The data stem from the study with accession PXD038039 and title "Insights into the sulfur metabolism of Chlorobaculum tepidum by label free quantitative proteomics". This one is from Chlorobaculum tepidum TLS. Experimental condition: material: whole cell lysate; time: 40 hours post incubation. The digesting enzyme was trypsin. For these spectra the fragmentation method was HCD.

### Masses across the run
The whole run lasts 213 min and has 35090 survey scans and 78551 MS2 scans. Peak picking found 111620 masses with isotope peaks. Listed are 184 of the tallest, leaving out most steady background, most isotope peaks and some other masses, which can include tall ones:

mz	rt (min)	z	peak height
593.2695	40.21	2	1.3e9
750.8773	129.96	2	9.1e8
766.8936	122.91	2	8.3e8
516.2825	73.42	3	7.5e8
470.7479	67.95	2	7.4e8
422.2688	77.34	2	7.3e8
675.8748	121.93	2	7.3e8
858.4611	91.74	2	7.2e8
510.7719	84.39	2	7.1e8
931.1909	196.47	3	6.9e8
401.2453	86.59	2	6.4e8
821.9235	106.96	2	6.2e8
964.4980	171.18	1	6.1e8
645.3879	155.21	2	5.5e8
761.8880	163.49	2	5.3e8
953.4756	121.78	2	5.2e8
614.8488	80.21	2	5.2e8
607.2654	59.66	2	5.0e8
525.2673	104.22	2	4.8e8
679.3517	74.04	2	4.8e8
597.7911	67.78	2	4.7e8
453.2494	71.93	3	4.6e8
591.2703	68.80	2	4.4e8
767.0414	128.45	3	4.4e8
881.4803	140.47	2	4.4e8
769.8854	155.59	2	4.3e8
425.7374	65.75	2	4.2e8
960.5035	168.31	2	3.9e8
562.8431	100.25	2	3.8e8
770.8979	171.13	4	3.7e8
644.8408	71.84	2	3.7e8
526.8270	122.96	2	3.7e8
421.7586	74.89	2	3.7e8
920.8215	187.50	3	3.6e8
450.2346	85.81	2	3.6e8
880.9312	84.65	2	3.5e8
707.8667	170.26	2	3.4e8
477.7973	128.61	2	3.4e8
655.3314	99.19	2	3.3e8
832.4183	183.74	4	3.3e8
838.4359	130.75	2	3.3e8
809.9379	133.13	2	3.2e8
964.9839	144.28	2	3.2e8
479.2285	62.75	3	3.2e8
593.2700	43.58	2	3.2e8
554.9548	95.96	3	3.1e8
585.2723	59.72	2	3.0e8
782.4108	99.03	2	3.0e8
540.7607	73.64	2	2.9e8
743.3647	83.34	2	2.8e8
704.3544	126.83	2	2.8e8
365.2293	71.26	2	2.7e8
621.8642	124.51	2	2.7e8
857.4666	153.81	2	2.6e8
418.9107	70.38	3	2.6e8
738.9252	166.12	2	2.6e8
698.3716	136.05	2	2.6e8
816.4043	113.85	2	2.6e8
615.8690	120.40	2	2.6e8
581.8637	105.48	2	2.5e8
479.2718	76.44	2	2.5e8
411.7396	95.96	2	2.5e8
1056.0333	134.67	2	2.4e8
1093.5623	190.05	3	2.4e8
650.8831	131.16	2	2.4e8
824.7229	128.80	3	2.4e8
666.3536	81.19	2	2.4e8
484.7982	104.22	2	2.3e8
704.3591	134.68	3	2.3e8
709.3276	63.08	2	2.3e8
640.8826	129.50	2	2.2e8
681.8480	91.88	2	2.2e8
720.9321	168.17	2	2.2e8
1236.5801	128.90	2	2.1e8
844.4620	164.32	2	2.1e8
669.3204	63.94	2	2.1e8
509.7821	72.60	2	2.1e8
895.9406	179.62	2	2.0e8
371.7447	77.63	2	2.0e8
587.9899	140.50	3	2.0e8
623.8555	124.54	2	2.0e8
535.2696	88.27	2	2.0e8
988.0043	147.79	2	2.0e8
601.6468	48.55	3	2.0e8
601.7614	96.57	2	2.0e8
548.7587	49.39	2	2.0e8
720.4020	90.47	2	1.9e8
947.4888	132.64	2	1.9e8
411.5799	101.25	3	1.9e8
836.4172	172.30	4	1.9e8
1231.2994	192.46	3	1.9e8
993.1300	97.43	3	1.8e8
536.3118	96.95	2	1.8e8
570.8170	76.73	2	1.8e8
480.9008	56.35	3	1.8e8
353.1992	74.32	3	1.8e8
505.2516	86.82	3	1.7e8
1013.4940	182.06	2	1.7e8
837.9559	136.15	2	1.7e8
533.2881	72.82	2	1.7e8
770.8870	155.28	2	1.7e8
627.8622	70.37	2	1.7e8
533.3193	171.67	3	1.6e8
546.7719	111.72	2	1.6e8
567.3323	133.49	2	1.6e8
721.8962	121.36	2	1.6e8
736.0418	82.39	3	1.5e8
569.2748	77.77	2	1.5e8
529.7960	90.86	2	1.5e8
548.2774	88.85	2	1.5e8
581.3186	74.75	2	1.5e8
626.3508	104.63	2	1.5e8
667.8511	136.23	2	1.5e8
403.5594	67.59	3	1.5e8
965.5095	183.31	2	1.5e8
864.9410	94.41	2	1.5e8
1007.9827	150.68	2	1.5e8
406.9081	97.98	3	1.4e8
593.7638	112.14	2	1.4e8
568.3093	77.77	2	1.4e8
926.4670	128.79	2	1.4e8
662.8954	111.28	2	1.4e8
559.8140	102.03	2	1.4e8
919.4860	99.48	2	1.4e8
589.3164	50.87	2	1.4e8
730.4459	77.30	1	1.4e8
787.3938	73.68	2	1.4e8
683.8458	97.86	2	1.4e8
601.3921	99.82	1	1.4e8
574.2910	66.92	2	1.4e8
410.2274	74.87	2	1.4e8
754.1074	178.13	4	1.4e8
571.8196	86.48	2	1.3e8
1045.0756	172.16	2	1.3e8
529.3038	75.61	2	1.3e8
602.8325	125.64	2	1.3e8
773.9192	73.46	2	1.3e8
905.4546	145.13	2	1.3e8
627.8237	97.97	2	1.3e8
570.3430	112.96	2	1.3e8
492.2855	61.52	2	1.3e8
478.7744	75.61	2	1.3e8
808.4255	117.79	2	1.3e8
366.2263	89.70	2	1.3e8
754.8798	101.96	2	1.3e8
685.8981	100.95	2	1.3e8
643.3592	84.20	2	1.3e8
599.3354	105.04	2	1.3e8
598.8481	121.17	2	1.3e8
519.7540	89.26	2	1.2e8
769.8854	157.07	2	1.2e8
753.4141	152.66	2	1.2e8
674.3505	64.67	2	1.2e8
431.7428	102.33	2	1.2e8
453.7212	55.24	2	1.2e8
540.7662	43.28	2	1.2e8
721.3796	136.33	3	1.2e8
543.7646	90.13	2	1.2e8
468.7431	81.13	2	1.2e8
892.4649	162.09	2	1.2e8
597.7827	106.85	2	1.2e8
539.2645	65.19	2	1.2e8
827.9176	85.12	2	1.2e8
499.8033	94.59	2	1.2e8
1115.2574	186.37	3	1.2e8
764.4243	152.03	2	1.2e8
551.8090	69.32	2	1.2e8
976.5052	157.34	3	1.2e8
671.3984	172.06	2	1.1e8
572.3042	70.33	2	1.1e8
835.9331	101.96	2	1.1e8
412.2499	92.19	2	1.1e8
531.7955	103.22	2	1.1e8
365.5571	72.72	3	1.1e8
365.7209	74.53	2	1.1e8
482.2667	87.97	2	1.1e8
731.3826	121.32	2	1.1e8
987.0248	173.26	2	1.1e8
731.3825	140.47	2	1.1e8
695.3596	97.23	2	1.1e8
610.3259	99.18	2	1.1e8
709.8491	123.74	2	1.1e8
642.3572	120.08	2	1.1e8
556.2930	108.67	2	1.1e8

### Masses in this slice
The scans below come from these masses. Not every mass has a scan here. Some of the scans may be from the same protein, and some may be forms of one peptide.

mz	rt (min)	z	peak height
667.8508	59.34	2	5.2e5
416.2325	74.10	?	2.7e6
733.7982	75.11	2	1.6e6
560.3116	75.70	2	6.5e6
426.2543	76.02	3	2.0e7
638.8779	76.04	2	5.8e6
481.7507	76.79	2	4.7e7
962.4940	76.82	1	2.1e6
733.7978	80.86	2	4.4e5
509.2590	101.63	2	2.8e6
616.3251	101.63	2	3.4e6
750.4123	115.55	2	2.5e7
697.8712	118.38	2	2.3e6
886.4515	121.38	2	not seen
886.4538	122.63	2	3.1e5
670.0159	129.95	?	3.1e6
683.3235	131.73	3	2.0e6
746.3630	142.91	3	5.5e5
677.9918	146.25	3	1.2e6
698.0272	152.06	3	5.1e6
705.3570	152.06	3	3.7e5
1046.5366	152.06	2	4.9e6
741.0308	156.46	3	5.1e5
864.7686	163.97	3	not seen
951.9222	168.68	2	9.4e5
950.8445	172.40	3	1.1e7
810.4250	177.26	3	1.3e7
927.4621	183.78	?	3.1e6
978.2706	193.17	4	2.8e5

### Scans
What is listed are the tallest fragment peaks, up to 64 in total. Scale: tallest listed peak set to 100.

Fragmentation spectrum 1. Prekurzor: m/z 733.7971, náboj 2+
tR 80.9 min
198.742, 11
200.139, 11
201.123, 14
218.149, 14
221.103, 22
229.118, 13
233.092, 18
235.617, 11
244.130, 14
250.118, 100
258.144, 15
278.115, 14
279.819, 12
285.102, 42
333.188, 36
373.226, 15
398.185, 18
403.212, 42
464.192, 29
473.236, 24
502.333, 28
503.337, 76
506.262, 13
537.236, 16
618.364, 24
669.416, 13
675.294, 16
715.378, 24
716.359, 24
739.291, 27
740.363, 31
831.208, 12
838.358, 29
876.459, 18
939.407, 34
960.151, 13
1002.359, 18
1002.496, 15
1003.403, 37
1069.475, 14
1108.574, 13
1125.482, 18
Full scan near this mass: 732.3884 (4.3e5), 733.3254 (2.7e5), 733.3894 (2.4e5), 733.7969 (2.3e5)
Potential peptides:
* NYWTYSDM[Oxidation]GDAK (fairly high)
From: Enoyl-[acyl-carrier-protein] reductase [NADH] (fabI, Q8KFH6)
Peak annotations:
* 200.139 = y2-H2O
* 201.123 = y2-NH3
* 218.149 = y2
* 250.118 = a2
* 278.115 = b2
* 464.192 = b3
* 473.236 = y5-CH4SO
* 537.236 = y5
* 675.294 = y7-CH4SO
* 739.291 = y7
* 838.358 = y8-CH4SO
* 939.407 = y9-CH4SO
* 1003.403 = y9
* 1125.482 = y10-CH4SO

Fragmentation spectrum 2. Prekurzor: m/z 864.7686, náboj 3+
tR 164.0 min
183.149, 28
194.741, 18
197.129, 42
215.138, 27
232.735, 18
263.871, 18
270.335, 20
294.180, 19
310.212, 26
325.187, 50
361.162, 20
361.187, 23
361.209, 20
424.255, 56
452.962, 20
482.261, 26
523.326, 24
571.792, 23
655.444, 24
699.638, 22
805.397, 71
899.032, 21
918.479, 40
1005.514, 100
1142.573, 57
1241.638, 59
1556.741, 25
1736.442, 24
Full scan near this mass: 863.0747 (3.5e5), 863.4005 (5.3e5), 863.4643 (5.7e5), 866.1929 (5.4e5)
Potential peptides:
* ELKETMGSVDFIVHSIGMSQNIR picked at isotope +1 (low)
From: Enoyl-[acyl-carrier-protein] reductase [NADH] (fabI, Q8KFH6), if the peptide is right
Peak annotations:
* 215.138 = a2
* 482.261 = b4-H2O
* 571.792 = y10²⁺
* 805.397 = y7
* 918.479 = y8
* 1005.514 = y9
* 1142.573 = y10
* 1241.638 = y11

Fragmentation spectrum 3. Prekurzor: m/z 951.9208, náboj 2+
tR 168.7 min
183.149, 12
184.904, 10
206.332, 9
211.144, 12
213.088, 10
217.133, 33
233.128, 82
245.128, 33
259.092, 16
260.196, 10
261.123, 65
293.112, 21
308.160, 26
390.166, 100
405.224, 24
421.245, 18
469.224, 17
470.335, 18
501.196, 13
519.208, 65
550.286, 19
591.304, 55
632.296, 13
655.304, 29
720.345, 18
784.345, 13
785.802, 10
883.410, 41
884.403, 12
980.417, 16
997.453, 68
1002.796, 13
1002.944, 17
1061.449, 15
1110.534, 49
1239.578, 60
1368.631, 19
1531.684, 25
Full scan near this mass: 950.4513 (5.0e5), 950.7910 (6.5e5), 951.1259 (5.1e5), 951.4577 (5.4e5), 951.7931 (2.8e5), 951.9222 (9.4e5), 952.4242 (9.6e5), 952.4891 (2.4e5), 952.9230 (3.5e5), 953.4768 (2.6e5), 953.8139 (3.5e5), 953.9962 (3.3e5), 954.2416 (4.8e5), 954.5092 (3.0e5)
Potential peptides:
* [Gln->pyro-Glu]-QVPYEELNYEWFM[Oxidation]R (fairly high)
From: Enoyl-[acyl-carrier-protein] reductase [NADH] (fabI, Q8KFH6)
Peak annotations:
* 308.160 = b3
* 405.224 = y3-CH4SO
* 469.224 = y3
* 591.304 = y4-CH4SO
* 655.304 = y4
* 720.345 = y5-CH4SO
* 784.345 = y5
* 883.410 = y6-CH4SO
* 997.453 = y7-CH4SO
* 1061.449 = y7
* 1110.534 = y8-CH4SO
* 1239.578 = y9-CH4SO
* 1368.631 = y10-CH4SO
* 1531.684 = y11-CH4SO

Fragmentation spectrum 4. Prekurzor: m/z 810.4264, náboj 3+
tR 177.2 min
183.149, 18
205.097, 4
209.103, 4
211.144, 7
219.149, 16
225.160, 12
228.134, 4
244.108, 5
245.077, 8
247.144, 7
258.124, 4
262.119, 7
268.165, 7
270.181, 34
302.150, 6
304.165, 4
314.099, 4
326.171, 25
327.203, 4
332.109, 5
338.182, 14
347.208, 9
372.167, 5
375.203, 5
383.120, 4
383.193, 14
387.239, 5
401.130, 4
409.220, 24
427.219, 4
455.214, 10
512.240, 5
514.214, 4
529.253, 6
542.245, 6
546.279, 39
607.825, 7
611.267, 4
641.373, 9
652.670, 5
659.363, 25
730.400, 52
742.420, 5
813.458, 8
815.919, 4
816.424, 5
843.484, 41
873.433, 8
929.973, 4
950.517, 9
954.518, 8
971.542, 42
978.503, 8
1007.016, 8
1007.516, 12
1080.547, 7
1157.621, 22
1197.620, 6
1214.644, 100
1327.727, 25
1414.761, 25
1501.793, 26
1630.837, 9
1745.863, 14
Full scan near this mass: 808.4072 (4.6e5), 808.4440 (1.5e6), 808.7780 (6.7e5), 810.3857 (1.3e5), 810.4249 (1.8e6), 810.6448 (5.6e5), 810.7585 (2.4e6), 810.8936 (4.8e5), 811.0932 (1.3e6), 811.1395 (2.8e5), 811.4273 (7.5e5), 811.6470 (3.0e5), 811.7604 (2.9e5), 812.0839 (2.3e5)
Potential peptides:
* GIVFGPLDESSIGWQIALHAYR (high)
From: Enoyl-[acyl-carrier-protein] reductase [NADH] (fabI, Q8KFH6)
Peak annotations:
* 183.149 = int. PL-CO
* 205.097 = int. FG
* 209.103 = int. HA
* 211.144 = int. PL
* 219.149 = int. VF-CO
* 244.108 = int. GW
* 245.077 = int. DE
* 247.144 = int. VF
* 268.165 = int. GPL
* 270.181 = b3
* 302.150 = int. FGP
* 304.165 = int. VFG
* 314.099 = int. DES-H2O
* 326.171 = int. PLD
* 332.109 = int. DES
* 338.182 = y2
* 372.167 = int. GWQ
* 383.193 = int. GPLD
* 409.220 = y3
* 455.214 = int. PLDE
* 529.253 = y4-NH3
* 542.245 = int. PLDES
* 546.279 = y4
* 607.825 = y10²⁺
* 659.363 = y5
* 730.400 = y6
* 815.919 = y14²⁺
* 816.424 = y14²⁺+i
* 843.484 = y7
* 873.433 = y15²⁺
* 929.973 = y16²⁺
* 954.518 = y8-NH3
* 971.542 = y8
* 978.503 = y17²⁺
* 1007.016 = y18²⁺
* 1007.516 = y18²⁺+i
* 1080.547 = y19²⁺
* 1157.621 = y9
* 1197.620 = b12-H2O
* 1214.644 = y10
* 1327.727 = y11
* 1414.761 = y12
* 1501.793 = y13
* 1630.837 = y14
* 1745.863 = y15

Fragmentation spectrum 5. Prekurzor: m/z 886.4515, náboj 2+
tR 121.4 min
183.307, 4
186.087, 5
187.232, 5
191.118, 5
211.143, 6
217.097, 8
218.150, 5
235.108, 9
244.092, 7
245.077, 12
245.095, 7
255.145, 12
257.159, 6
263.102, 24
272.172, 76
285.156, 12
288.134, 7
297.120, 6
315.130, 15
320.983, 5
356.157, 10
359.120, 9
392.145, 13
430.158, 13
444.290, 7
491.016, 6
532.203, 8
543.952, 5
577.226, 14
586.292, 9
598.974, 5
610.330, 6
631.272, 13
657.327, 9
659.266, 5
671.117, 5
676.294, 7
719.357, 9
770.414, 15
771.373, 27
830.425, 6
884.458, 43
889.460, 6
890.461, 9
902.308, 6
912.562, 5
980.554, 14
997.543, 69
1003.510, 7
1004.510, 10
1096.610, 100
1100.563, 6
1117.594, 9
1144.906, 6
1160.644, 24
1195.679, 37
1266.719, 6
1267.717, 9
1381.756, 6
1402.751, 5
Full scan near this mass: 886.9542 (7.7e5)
Potential peptides:
* FDENAVVLLNAQGEPR (high)
From: Large ribosomal subunit protein uL14 (rplN, Q8KAI2)
Peak annotations:
* 186.087 = int. NA
* 235.108 = a2
* 244.092 = int. EN
* 245.077 = int. DE
* 245.095 = b2-H2O
* 255.145 = y2-NH3
* 263.102 = b2
* 272.172 = y2
* 285.156 = int. NAV
* 297.120 = int. ENA-H2O
* 315.130 = int. ENA
* 359.120 = int. DEN
* 392.145 = b3
* 430.158 = int. DENA
* 577.226 = b5
* 586.292 = y5
* 657.327 = y6
* 659.266 = b6-NH3
* 676.294 = b6
* 771.373 = y7
* 884.458 = y8
* 997.543 = y9
* 1096.610 = y10
* 1195.679 = y11
* 1266.719 = y12
* 1267.717 = y12+i

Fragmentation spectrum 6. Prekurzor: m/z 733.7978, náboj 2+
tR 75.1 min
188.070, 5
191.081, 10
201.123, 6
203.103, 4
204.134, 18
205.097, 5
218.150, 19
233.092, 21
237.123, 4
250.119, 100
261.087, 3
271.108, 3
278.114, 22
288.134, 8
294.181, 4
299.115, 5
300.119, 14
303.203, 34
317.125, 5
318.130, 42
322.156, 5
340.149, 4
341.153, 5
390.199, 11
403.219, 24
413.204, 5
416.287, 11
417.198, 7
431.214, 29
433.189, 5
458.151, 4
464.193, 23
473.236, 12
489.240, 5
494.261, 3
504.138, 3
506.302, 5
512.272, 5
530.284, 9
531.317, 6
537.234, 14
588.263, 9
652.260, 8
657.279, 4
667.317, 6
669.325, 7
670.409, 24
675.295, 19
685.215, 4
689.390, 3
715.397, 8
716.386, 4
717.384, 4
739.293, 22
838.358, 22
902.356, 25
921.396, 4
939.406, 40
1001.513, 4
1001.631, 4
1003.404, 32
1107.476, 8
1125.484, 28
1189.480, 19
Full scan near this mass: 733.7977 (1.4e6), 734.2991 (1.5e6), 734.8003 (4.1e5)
Same precursor as scan 1, but 6 min earlier. The peaks in common include that scan's b2, b3, y2, y5, y7 and y9.
Potential peptides:
* NYWTYSDM[Oxidation]GDAK (high)
From: Enoyl-[acyl-carrier-protein] reductase [NADH] (fabI, Q8KFH6)
Peak annotations:
* 201.123 = y2-NH3
* 218.150 = y2
* 250.119 = a2
* 261.087 = b2-NH3
* 278.114 = b2
* 390.199 = y4
* 464.193 = b3
* 473.236 = y5-CH4SO
* 537.234 = y5
* 588.263 = y6-CH4SO
* 652.260 = y6
* 675.295 = y7-CH4SO
* 739.293 = y7
* 838.358 = y8-CH4SO
* 902.356 = y8
* 939.406 = y9-CH4SO
* 1003.404 = y9
* 1125.484 = y10-CH4SO
* 1189.480 = y10

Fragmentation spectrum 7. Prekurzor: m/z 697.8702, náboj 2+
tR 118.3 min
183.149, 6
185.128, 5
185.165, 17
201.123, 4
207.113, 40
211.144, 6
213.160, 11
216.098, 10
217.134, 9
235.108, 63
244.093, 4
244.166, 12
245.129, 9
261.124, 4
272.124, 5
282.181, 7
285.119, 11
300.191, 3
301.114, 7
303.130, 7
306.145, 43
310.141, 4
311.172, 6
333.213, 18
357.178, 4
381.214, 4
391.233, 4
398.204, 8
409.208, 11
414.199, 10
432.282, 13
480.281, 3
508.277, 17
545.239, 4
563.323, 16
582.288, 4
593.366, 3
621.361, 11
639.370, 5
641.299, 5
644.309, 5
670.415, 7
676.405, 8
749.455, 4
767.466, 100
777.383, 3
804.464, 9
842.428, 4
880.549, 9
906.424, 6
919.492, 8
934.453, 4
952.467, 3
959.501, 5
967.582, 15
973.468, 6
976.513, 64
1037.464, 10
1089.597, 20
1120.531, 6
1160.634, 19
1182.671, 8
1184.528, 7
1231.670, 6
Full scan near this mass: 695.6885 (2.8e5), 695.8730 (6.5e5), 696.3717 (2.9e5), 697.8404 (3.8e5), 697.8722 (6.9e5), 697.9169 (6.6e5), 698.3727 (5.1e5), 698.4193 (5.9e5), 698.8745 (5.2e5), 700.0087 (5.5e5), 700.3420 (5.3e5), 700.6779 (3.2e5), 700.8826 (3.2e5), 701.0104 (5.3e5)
Potential peptides:
* YAALGDQIMVSVK (high)
From: Large ribosomal subunit protein uL14 (rplN, Q8KAI2)
Peak annotations:
* 185.128 = int. AL
* 207.113 = a2
* 216.098 = int. DQ-CO
* 235.108 = b2
* 244.093 = int. DQ
* 301.114 = int. GDQ
* 306.145 = b3
* 333.213 = y3
* 357.178 = int. DQI
* 414.199 = int. LGDQ
* 432.282 = y4
* 563.323 = y5
* 676.405 = y6
* 804.464 = y7
* 919.492 = y8
* 976.513 = y9
* 1089.597 = y10
* 1160.634 = y11
* 1231.670 = y12
Likely co-fragmented peptide: VLSQSIPPDVVLK [z=2] - b2 213.160, b3 300.191, y6 670.415, y7 767.466, y8 880.549, y9 967.582, y11 1182.671

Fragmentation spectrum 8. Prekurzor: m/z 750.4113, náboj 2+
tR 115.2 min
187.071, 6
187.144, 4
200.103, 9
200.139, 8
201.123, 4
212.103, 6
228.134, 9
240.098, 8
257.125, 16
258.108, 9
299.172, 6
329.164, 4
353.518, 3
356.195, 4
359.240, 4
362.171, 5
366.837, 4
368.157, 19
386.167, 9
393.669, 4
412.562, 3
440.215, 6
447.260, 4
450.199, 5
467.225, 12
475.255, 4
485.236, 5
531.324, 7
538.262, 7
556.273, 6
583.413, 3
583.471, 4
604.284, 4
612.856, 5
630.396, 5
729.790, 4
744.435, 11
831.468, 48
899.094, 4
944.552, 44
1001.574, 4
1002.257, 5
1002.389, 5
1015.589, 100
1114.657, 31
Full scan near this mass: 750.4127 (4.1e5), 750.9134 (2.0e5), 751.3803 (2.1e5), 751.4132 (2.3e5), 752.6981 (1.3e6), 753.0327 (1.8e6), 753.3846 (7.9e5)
Potential peptides:
* EGAQVALSNVATAIR (high)
From: Enoyl-[acyl-carrier-protein] reductase [NADH] (fabI, Q8KFH6)
Peak annotations:
* 187.071 = b2
* 200.103 = int. AQ
* 200.139 = int. QV-CO
* 201.123 = int. LS
* 228.134 = int. QV
* 240.098 = b3-H2O
* 257.125 = int. GAQ
* 258.108 = b3
* 299.172 = int. AQV
* 356.195 = int. GAQV
* 359.240 = y3
* 368.157 = b4-H2O
* 386.167 = b4
* 467.225 = b5-H2O
* 485.236 = b5
* 531.324 = y5
* 538.262 = b6-H2O
* 556.273 = b6
* 612.856 = y12-H2O²⁺
* 630.396 = y6
* 744.435 = y7
* 831.468 = y8
* 944.552 = y9
* 1015.589 = y10
* 1114.657 = y11

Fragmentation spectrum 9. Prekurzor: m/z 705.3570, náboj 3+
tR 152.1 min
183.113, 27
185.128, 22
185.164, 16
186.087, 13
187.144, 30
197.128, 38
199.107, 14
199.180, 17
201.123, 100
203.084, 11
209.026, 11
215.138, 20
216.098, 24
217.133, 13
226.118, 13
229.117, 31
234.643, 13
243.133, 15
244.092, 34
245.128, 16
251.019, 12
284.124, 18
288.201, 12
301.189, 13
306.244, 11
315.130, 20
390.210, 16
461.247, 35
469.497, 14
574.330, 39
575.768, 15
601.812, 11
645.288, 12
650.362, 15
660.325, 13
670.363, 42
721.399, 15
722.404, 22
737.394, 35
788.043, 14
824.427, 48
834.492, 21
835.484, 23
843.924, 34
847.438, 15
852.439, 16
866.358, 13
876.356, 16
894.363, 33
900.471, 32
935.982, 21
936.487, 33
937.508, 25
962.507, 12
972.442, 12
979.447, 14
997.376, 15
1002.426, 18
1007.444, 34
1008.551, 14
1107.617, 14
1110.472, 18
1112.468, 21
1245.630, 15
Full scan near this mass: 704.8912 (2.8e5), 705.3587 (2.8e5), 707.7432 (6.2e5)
Potential peptides:
* NEALNDGASIVALSYIASQR, carrying a sodium ion in place of a proton (+21.982 Da) at an undetermined site (fairly high)
From: Enoyl-[acyl-carrier-protein] reductase [NADH] (fabI, Q8KFH6)
Peak annotations:
* 216.098 = a2
* 244.092 = b2
* 315.130 = b3
* 390.210 = y3
* 461.247 = y4
* 574.330 = y5
* 737.394 = y6
* 824.427 = y7
* 843.924 = y16²⁺
* 866.358 = a9
* 876.356 = b9-H2O
* 894.363 = b9
* 900.471 = y17²⁺
* 935.982 = y18²⁺
* 936.487 = y18²⁺+i
* 937.508 = y8
* 979.447 = a10
* 1007.444 = b10
* 1008.551 = y9
* 1107.617 = y10

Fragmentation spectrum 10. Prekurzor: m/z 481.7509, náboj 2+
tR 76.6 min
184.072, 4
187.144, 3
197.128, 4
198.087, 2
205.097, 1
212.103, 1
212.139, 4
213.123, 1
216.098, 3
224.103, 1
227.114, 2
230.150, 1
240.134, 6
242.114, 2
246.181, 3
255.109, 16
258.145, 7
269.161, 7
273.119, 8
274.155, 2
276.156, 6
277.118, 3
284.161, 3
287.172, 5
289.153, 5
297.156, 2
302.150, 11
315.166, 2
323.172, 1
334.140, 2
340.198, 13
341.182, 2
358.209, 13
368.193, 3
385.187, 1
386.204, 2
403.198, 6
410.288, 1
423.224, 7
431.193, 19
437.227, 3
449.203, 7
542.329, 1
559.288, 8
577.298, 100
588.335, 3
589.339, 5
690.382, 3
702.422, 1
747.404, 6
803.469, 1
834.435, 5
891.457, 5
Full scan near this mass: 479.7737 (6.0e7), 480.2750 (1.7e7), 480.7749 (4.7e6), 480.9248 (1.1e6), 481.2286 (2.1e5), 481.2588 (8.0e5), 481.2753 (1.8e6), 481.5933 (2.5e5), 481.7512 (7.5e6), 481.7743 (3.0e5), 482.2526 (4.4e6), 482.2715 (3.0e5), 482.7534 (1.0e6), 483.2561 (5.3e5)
Potential peptides:
* AGSGIPGFEK (high)
From: Enoyl-[acyl-carrier-protein] reductase [NADH] (fabI, Q8KFH6)
Peak annotations:
* 198.087 = b3-H2O
* 205.097 = int. GF
* 216.098 = b3
* 255.109 = b4-H2O
* 258.145 = y2-H2O
* 273.119 = b4
* 276.156 = y2
* 277.118 = int. FE
* 289.153 = y5²⁺
* 302.150 = int. PGF
* 315.166 = int. GSGI
* 334.140 = int. GFE
* 358.209 = a5
* 368.193 = b5-H2O
* 386.204 = b5
* 423.224 = y3
* 431.193 = int. PGFE
* 437.227 = y9-H2O²⁺
* 559.288 = y5-H2O
* 577.298 = y5
* 690.382 = y6
* 747.404 = y7
* 834.435 = y8
* 891.457 = y9

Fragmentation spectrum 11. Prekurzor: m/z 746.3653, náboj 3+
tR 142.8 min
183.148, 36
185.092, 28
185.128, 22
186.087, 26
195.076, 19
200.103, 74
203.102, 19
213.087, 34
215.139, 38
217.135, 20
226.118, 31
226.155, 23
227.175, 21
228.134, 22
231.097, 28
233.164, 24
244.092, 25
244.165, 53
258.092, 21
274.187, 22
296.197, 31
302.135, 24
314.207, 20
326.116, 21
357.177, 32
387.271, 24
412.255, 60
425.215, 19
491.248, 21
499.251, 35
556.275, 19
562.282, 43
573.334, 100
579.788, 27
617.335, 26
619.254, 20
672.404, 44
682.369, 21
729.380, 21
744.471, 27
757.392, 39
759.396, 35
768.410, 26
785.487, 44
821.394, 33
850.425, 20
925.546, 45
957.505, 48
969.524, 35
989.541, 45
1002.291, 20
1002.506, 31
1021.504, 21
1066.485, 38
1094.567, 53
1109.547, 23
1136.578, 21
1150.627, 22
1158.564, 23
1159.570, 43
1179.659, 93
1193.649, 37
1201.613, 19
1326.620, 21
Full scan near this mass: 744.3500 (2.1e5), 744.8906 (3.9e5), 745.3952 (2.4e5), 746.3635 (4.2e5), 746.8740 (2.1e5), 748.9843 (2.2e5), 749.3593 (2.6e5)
Potential peptides:
* ETMGSVDFIVHSIGM[Oxidation]SQNIR (fairly high)
From: Enoyl-[acyl-carrier-protein] reductase [NADH] (fabI, Q8KFH6)
Peak annotations:
* 203.102 = a2
* 213.087 = b2-H2O
* 231.097 = b2
* 579.788 = y10²⁺
* 617.335 = y5
* 757.392 = y7-CH4SO
* 759.396 = y13²⁺
* 821.394 = y7
* 957.505 = y9-CH4SO
* 1021.504 = y9
* 1094.567 = y10-CH4SO
* 1158.564 = y10
Likely co-fragmented peptide: AGAIPITIDLDPAPK [z=2] - b3 200.103, y2 244.165, y4 412.255, y9 969.524, y11 1179.659

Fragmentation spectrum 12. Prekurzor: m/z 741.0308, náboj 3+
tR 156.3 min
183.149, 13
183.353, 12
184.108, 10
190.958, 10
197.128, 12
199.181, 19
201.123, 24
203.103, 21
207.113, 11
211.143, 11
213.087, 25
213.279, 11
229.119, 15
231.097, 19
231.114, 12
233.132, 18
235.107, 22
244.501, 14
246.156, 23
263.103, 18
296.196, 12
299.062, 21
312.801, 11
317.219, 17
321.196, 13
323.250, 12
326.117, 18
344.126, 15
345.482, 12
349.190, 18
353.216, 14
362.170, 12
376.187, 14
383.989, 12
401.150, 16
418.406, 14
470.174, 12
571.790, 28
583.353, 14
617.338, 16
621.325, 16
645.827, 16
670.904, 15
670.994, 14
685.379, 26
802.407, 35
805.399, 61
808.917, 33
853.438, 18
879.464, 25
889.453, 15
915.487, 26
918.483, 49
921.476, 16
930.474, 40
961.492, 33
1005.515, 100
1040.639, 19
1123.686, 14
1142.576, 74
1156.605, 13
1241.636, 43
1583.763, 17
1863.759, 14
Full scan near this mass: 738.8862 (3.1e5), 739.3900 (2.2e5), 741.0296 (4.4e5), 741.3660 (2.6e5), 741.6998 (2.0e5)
Against scan 11, this peptide measures about 16.00 Da lighter. The peaks in common include scan 11's b2 and y5. Shifted by that mass, divided by the ion's charge: that scan's y7 to 805.399, y9 to 1005.515, y10 to 1142.576, y10²⁺ to 571.790.
Potential peptides:
* ETMGSVDFIVHSIGMSQNIR (fairly high)
From: Enoyl-[acyl-carrier-protein] reductase [NADH] (fabI, Q8KFH6)
Peak annotations:
* 201.123 = int. SI
* 203.103 = a2
* 213.087 = b2-H2O
* 231.097 = b2
* 235.107 = int. DF-CO
* 263.103 = int. DF
* 344.126 = b3-H2O
* 362.170 = int. VDF
* 376.187 = int. DFI
* 401.150 = b4-H2O
* 571.790 = y10²⁺
* 617.338 = y5
* 621.325 = y11²⁺
* 805.399 = y7
* 808.917 = y14²⁺
* 918.483 = y8
* 921.476 = y17-H2O²⁺
* 930.474 = y17²⁺
* 1005.515 = y9
* 1142.576 = y10
* 1241.636 = y11

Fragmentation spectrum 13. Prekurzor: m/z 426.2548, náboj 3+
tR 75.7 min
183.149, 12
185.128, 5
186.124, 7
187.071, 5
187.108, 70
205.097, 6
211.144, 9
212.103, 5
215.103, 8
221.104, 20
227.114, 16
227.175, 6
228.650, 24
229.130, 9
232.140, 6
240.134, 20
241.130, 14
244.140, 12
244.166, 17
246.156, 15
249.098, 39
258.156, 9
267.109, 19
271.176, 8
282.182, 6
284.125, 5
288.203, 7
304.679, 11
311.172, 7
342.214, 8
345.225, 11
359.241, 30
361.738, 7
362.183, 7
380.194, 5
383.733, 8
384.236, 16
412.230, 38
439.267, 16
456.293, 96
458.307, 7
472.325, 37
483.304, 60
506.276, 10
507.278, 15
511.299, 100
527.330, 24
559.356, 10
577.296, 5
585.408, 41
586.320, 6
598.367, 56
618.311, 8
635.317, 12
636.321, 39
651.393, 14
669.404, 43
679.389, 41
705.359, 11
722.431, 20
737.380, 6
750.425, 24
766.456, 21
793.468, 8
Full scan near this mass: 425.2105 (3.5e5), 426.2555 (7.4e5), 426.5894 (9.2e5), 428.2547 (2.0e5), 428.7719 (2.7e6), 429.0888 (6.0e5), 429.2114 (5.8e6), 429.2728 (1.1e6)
Potential peptides:
* SRPAVPAAAPLAR (fairly high)
From: Carboxyl-terminal protease (prc, Q8KDJ6)
Peak annotations:
* 183.149 = int. PL-CO
* 185.128 = int. LA
* 211.144 = int. PL
* 227.114 = b2-NH3
* 228.650 = y4²⁺
* 229.130 = y2-NH3
* 240.134 = int. PAA
* 244.140 = b2
* 246.156 = y2
* 282.182 = int. APL
* 304.679 = b6²⁺
* 311.172 = int. PAAA
* 342.214 = y3-NH3
* 359.241 = y3
* 383.733 = y8²⁺
* 384.236 = a4
* 412.230 = b4
* 439.267 = y4-NH3
* 456.293 = y4
* 483.304 = a5
* 511.299 = b5
* 527.330 = y5
* 598.367 = y6
* 651.393 = a7
* 669.404 = y7
* 679.389 = b7
* 722.431 = a8
* 750.425 = b8
* 766.456 = y8

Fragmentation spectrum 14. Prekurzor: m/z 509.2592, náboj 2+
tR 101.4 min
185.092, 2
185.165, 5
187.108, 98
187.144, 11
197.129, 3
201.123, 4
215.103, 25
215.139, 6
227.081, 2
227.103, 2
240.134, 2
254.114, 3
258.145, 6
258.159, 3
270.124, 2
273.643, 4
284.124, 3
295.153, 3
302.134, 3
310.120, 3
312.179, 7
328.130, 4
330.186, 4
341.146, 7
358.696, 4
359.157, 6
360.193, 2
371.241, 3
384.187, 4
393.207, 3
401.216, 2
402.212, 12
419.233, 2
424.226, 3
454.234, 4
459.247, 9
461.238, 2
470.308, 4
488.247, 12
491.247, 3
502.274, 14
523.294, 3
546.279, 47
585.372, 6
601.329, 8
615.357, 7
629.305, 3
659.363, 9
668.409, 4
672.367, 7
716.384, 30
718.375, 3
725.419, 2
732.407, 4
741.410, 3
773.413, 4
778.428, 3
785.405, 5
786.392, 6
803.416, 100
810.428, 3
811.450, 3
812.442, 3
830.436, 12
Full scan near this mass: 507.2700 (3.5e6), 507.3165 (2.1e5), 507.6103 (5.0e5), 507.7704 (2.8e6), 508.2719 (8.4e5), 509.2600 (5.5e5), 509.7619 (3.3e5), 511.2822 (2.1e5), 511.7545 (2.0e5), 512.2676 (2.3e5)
Potential peptides:
* DVSGISFHR (high)
From: Enoyl-[acyl-carrier-protein] reductase [NADH] (fabI, Q8KFH6)
Peak annotations:
* 187.108 = a2
* 201.123 = int. IS
* 215.103 = b2
* 240.134 = int. SGI-H2O
* 258.145 = int. SGI
* 273.643 = y4²⁺
* 284.124 = b3-H2O
* 295.153 = y2-NH3
* 302.134 = b3
* 312.179 = y2
* 330.186 = y5²⁺
* 341.146 = b4-H2O
* 358.696 = y6²⁺
* 359.157 = b4
* 393.207 = y7-H2O²⁺
* 402.212 = y7²⁺
* 454.234 = b5-H2O
* 459.247 = y3
* 546.279 = y4
* 659.363 = y5
* 716.384 = y6
* 785.405 = y7-H2O
* 786.392 = y7-NH3
* 803.416 = y7

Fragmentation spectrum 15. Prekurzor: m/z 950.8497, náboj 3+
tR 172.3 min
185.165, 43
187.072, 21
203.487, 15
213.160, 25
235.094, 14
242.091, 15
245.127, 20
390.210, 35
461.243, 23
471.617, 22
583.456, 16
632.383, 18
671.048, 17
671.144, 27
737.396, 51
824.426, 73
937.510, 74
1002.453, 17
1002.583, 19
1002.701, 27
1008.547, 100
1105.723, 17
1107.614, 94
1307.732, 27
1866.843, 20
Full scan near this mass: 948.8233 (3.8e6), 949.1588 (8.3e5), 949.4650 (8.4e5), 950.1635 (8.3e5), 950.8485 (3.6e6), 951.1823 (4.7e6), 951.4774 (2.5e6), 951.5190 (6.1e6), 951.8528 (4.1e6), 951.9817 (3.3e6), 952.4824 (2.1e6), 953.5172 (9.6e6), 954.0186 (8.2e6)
Relative to scan 9, this peptide measures about 736.48 Da heavier. Recurring here: that scan's y3, y4, y6, y7, y8, y9 and y10.
Potential peptides:
* LVAYALKNEALNDGASIVALSYIASQR (fairly high)
From: Enoyl-[acyl-carrier-protein] reductase [NADH] (fabI, Q8KFH6)
Peak annotations:
* 185.165 = a2
* 213.160 = b2
* 390.210 = y3
* 461.243 = y4
* 737.396 = y6
* 824.426 = y7
* 937.510 = y8
* 1008.547 = y9
* 1107.614 = y10
* 1307.732 = y12

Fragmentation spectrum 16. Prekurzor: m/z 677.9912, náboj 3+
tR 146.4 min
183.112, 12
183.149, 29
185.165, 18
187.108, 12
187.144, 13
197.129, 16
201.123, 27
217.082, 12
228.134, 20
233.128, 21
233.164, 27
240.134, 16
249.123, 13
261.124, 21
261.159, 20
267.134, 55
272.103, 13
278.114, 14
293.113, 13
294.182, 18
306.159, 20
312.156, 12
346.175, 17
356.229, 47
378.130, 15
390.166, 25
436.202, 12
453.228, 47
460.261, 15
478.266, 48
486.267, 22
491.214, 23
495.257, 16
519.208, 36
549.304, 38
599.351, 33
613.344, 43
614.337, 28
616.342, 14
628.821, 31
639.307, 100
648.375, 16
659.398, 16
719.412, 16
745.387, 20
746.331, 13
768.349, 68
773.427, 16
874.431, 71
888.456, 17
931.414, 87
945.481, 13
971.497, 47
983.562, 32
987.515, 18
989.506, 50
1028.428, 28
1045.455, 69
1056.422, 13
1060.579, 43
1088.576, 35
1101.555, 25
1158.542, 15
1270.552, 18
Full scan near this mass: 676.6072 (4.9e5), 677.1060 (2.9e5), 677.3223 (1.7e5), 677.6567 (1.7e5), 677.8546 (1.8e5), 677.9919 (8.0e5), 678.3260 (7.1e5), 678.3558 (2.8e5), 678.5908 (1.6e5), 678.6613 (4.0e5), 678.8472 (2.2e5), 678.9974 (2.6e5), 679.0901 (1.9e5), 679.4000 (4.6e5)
Potential peptides:
* KQVPYEELNYEWFMR (high)
From: Enoyl-[acyl-carrier-protein] reductase [NADH] (fabI, Q8KFH6)
Peak annotations:
* 240.134 = b2-NH3
* 306.159 = y2
* 356.229 = b3
* 390.166 = int. PYE
* 436.202 = y3-NH3
* 453.228 = y3
* 519.208 = int. PYEE
* 616.342 = b5
* 639.307 = y4
* 745.387 = b6
* 746.331 = int. PYEELN
* 768.349 = y5
* 874.431 = b7
* 931.414 = y6
* 987.515 = b8
* 1028.428 = y7-NH3
* 1045.455 = y7
* 1101.555 = b9
* 1158.542 = y8
* 1270.552 = y9-NH3

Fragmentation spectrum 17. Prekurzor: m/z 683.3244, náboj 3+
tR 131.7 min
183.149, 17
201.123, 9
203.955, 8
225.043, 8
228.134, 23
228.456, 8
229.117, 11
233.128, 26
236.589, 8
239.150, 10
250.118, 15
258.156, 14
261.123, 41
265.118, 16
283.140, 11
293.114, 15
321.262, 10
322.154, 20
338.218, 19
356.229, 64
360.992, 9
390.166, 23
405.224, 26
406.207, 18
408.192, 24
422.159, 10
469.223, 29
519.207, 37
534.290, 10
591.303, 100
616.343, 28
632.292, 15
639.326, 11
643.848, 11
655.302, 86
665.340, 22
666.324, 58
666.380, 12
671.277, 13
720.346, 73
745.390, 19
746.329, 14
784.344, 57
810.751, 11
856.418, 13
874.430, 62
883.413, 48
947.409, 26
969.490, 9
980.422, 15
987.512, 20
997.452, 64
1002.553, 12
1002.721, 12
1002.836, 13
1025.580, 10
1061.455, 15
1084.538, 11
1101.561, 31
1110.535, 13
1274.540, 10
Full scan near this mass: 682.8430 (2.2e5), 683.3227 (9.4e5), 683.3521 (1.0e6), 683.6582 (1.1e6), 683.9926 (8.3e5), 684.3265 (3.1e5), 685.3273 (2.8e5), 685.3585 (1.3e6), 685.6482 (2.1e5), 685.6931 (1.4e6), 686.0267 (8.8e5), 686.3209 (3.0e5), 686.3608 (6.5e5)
Compared with scan 16, this peptide measures about 16.00 Da heavier. The peaks in common include scan 16's b3, b5, b6, b7, b8 and b9. Shifted by that mass: that scan's y2 to 322.154, y3 to 469.223, y4 to 655.302, y5 to 784.344, y6 to 947.409.
Potential peptides:
* KQVPYEELNYEWFM[Oxidation]R (high)
From: Enoyl-[acyl-carrier-protein] reductase [NADH] (fabI, Q8KFH6)
Peak annotations:
* 239.150 = b2-H2O
* 258.156 = y2-CH4SO
* 322.154 = y2
* 338.218 = b3-H2O
* 356.229 = b3
* 390.166 = int. PYE
* 405.224 = y3-CH4SO
* 422.159 = int. YEE
* 469.223 = y3
* 519.207 = int. PYEE
* 591.303 = y4-CH4SO
* 616.343 = b5
* 632.292 = int. PYEEL
* 655.302 = y4
* 720.346 = y5-CH4SO
* 745.390 = b6
* 784.344 = y5
* 856.418 = b7-H2O
* 874.430 = b7
* 883.413 = y6-CH4SO
* 947.409 = y6
* 987.512 = b8
* 997.452 = y7-CH4SO
* 1061.455 = y7
* 1084.538 = b9-NH3
* 1101.561 = b9
* 1110.535 = y8-CH4SO

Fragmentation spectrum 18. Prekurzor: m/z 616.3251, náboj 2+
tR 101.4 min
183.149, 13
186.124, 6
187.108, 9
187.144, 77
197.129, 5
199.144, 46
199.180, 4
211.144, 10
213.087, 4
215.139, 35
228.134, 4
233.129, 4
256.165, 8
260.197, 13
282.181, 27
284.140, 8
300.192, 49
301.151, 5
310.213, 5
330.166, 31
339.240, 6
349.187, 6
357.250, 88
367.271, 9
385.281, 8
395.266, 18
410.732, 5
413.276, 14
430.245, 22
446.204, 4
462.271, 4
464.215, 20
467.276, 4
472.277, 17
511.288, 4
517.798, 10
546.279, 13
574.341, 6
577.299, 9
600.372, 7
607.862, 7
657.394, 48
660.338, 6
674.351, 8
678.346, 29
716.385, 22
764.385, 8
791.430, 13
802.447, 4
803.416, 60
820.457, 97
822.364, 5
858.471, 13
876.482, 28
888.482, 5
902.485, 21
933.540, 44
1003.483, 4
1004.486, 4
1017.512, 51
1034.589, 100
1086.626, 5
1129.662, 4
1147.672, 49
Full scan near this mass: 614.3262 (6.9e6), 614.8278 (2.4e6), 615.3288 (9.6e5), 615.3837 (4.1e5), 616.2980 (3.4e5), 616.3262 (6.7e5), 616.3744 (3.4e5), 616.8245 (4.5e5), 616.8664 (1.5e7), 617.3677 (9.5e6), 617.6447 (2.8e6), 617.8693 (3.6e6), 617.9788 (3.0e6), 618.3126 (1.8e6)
Relative to scan 14, the neutral mass is about 214.13 Da heavier. The two peak together, so the shorter may have broken off the longer in the ion source. Recurring here: scan 14's y4, y6 and y7.
Potential peptides:
* TLDVSGISFHR (high)
From: Enoyl-[acyl-carrier-protein] reductase [NADH] (fabI, Q8KFH6)
Peak annotations:
* 187.144 = a2
* 197.129 = b2-H2O
* 215.139 = b2
* 330.166 = b3
* 546.279 = y4
* 716.385 = y6
* 803.416 = y7
* 902.485 = y8
* 1017.512 = y9

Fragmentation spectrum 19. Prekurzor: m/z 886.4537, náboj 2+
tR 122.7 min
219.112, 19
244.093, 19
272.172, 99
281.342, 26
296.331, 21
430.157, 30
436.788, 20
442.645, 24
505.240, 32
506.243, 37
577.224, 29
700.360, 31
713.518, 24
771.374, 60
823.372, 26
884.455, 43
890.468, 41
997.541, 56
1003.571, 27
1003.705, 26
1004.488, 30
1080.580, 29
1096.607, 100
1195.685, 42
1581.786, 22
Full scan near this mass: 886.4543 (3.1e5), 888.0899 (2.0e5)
Same precursor as scan 5. Shared peaks include that scan's b5, y2, y7, y8, y9, y10 and y11.
Potential peptides:
* FDENAVVLLNAQGEPR (fairly high)
From: Large ribosomal subunit protein uL14 (rplN, Q8KAI2)
Peak annotations:
* 244.093 = int. EN
* 272.172 = y2
* 430.157 = int. DENA
* 577.224 = b5
* 771.374 = y7
* 884.455 = y8
* 997.541 = y9
* 1096.607 = y10
* 1195.685 = y11

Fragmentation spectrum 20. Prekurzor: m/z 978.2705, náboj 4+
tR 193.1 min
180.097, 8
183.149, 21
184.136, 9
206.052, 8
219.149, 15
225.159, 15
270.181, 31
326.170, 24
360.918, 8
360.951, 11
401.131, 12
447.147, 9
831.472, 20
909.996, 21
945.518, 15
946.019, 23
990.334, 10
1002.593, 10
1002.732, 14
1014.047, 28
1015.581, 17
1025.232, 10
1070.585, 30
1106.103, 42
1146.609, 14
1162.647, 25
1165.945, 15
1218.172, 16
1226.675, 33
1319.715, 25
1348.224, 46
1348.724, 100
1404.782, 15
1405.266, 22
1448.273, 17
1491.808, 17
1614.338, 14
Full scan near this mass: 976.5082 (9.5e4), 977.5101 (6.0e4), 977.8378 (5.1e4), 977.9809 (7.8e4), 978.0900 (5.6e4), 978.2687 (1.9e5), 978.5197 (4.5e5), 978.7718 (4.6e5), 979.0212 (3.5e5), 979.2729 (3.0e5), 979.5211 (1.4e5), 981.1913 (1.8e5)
Potential peptides:
* GIVFGPLDESSIGWQIALHAYREGAQVALSNVATAIR (fairly high)
From: Enoyl-[acyl-carrier-protein] reductase [NADH] (fabI, Q8KFH6)
Peak annotations:
* 270.181 = b3
* 326.170 = int. PLD
* 831.472 = y8
* 909.996 = y17²⁺
* 945.518 = y18²⁺
* 946.019 = y18²⁺+i
* 1014.047 = y19²⁺
* 1015.581 = y10
* 1070.585 = y20²⁺
* 1106.103 = y21²⁺
* 1162.647 = y22²⁺
* 1218.172 = y23-NH3²⁺
* 1226.675 = y23²⁺
* 1319.715 = y24²⁺
* 1348.224 = y25²⁺
* 1348.724 = y25²⁺+i
* 1404.782 = y26²⁺
* 1448.273 = y27²⁺
* 1491.808 = y28²⁺

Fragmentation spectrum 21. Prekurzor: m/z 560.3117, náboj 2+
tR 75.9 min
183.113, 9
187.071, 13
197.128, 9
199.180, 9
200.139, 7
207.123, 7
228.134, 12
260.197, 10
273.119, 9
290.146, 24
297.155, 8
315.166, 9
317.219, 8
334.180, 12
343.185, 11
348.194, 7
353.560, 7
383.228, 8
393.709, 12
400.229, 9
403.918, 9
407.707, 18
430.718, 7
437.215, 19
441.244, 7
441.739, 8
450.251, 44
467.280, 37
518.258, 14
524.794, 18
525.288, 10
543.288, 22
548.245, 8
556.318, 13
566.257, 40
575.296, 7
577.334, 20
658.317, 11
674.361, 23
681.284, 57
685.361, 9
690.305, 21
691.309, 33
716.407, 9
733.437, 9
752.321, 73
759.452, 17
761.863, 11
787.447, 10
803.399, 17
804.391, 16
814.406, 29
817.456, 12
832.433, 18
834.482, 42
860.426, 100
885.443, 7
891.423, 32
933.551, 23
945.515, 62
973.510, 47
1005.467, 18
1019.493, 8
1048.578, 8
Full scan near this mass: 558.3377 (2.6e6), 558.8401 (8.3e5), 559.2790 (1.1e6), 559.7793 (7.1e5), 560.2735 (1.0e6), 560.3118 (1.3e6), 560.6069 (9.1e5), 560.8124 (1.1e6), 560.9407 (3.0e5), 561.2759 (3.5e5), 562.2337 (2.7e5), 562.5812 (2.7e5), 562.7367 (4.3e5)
Potential peptides:
* GEVTM[Oxidation]RAVLK (low)
* GEVTM[Oxidation]RALVK (very low)
Peak annotations (top candidate):
* 187.071 = b2
* 260.197 = y2
* 430.718 = b8²⁺
* 467.280 = y8²⁺
* 716.407 = y6-NH3
* 733.437 = y6
* 817.456 = y7-NH3
* 832.433 = a8
* 834.482 = y7
* 860.426 = b8
* 933.551 = y8
* 945.515 = a9
* 973.510 = b9
Likely co-fragmented peptide: GVDRKEEIADEFDR [z=3] - y2 290.146, y3 437.215, b5 556.318, y4 566.257, y5 681.284, b6 685.361, y6 752.321, b7 814.406

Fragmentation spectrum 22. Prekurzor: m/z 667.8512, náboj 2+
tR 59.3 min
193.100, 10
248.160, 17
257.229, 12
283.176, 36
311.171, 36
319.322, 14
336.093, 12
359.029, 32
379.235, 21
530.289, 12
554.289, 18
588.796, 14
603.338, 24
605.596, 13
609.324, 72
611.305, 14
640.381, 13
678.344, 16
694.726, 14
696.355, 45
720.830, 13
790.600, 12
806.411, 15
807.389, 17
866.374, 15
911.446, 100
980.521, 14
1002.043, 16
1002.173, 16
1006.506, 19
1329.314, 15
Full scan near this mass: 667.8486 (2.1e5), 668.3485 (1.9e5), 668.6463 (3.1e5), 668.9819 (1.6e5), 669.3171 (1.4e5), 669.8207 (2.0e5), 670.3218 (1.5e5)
Potential peptides:
* INT[Dehydrated]ISQSPTYTK (low)
From: Enoyl-[acyl-carrier-protein] reductase [NADH] (fabI, Q8KFH6), if the peptide is right
Peak annotations:
* 248.160 = y2
* 283.176 = a3
* 311.171 = b3
* 554.289 = y10²⁺
* 609.324 = y5
* 611.305 = y11²⁺
* 678.344 = y6-H2O
* 696.355 = y6
* 806.411 = b8-NH3
* 807.389 = y7-NH3
* 911.446 = y8

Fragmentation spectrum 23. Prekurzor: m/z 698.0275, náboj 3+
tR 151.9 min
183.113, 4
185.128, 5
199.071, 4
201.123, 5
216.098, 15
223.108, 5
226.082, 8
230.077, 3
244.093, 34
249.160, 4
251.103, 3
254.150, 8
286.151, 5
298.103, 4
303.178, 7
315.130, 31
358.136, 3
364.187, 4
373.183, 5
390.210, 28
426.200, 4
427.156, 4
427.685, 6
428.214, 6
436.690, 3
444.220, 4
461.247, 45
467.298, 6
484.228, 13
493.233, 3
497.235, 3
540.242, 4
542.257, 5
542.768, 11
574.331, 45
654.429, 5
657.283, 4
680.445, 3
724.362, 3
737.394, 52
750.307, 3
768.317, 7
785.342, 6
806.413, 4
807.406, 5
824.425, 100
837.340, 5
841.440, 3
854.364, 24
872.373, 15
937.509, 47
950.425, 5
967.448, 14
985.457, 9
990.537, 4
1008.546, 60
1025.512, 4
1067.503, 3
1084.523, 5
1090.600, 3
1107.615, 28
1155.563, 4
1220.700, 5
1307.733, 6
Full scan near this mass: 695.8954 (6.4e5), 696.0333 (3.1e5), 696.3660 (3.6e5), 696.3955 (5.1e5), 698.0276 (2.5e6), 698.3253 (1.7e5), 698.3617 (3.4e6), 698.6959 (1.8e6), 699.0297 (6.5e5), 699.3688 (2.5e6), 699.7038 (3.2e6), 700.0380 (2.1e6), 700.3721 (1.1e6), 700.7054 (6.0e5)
Relative to scan 9, the neutral mass is about 21.99 Da lighter. Shared peaks include scan 9's y3, y4, y5, y6, y7, y8, y9 and y10. Shifted by that mass: scan 9's b9 to 872.373, b10 to 985.457.
Potential peptides:
* NEALNDGASIVALSYIASQR (high)
From: Enoyl-[acyl-carrier-protein] reductase [NADH] (fabI, Q8KFH6)
Peak annotations:
* 183.113 = int. SI-H2O
* 185.128 = int. AL
* 201.123 = int. SI
* 216.098 = a2
* 223.108 = int. SY-CO
* 226.082 = b2-H2O
* 230.077 = int. ND
* 244.093 = b2
* 251.103 = int. SY
* 286.151 = y2-NH3
* 298.103 = b3-NH3
* 303.178 = y2
* 315.130 = b3
* 358.136 = int. NDGA
* 364.187 = int. LSY
* 373.183 = y3-NH3
* 390.210 = y3
* 428.214 = b4
* 444.220 = y4-NH3
* 461.247 = y4
* 542.257 = b5
* 574.331 = y5
* 657.283 = b6
* 737.394 = y6
* 768.317 = b8-NH3
* 785.342 = b8
* 806.413 = y7-H2O
* 807.406 = y7-NH3
* 824.425 = y7
* 854.364 = b9-H2O
* 872.373 = b9
* 937.509 = y8
* 967.448 = b10-H2O
* 985.457 = b10
* 990.537 = y9-H2O
* 1008.546 = y9
* 1067.503 = b11-NH3
* 1084.523 = b11
* 1107.615 = y10
* 1155.563 = b12
* 1220.700 = y11
* 1307.733 = y12

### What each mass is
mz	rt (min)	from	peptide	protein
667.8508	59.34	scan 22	INT[Dehydrated]ISQSPTYTK (uncertain)	fabI, if the peptide is right
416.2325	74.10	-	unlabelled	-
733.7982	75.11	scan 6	NYWTYSDM[Oxidation]GDAK	fabI
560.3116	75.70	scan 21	GEVTM[Oxidation]RAVLK (only a guess)	-
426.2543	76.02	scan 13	SRPAVPAAAPLAR	prc
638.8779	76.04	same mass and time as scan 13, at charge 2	SRPAVPAAAPLAR	prc
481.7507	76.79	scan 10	AGSGIPGFEK	fabI
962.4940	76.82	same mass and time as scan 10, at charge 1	AGSGIPGFEK	fabI
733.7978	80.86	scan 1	NYWTYSDM[Oxidation]GDAK	fabI
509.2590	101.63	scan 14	DVSGISFHR	fabI
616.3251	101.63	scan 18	TLDVSGISFHR	fabI
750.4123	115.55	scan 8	EGAQVALSNVATAIR	fabI
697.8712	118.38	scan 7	YAALGDQIMVSVK	rplN
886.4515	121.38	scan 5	FDENAVVLLNAQGEPR	rplN
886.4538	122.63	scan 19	FDENAVVLLNAQGEPR	rplN
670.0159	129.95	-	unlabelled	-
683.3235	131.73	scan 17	KQVPYEELNYEWFM[Oxidation]R	fabI
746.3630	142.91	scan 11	ETMGSVDFIVHSIGM[Oxidation]SQNIR	fabI
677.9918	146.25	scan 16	KQVPYEELNYEWFMR	fabI
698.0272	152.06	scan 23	NEALNDGASIVALSYIASQR	fabI
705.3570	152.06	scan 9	NEALNDGASIVALSYIASQR with a sodium ion in place of a proton (+21.982 Da) (unlocalised)	fabI
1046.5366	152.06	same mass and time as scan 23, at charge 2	NEALNDGASIVALSYIASQR	fabI
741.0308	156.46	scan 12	ETMGSVDFIVHSIGMSQNIR	fabI
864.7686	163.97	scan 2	ELKETMGSVDFIVHSIGMSQNIR picked at isotope +1 (uncertain)	fabI, if the peptide is right
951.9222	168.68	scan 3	[Gln->pyro-Glu]-QVPYEELNYEWFM[Oxidation]R	fabI
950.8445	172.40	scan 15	LVAYALKNEALNDGASIVALSYIASQR	fabI
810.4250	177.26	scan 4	GIVFGPLDESSIGWQIALHAYR	fabI
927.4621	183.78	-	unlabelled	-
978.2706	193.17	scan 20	GIVFGPLDESSIGWQIALHAYREGAQVALSNVATAIR	fabI

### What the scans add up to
- Scans 1, 3, 4, 6, 8, 9, 10, 11, 12, 14, 15, 16, 17, 18, 20 and 23: 12 peptides of Enoyl-[acyl-carrier-protein] reductase [NADH] (fabI, Q8KFH6). These scans cover residues 15-51, 87-171 and 204-213 of its 293 residues. Scans 2 and 22 may belong here too.
- Scans 5, 7 and 19: 2 peptides of Large ribosomal subunit protein uL14 (rplN, Q8KAI2). These scans cover residues 32-44 and 79-94 of its 122 residues.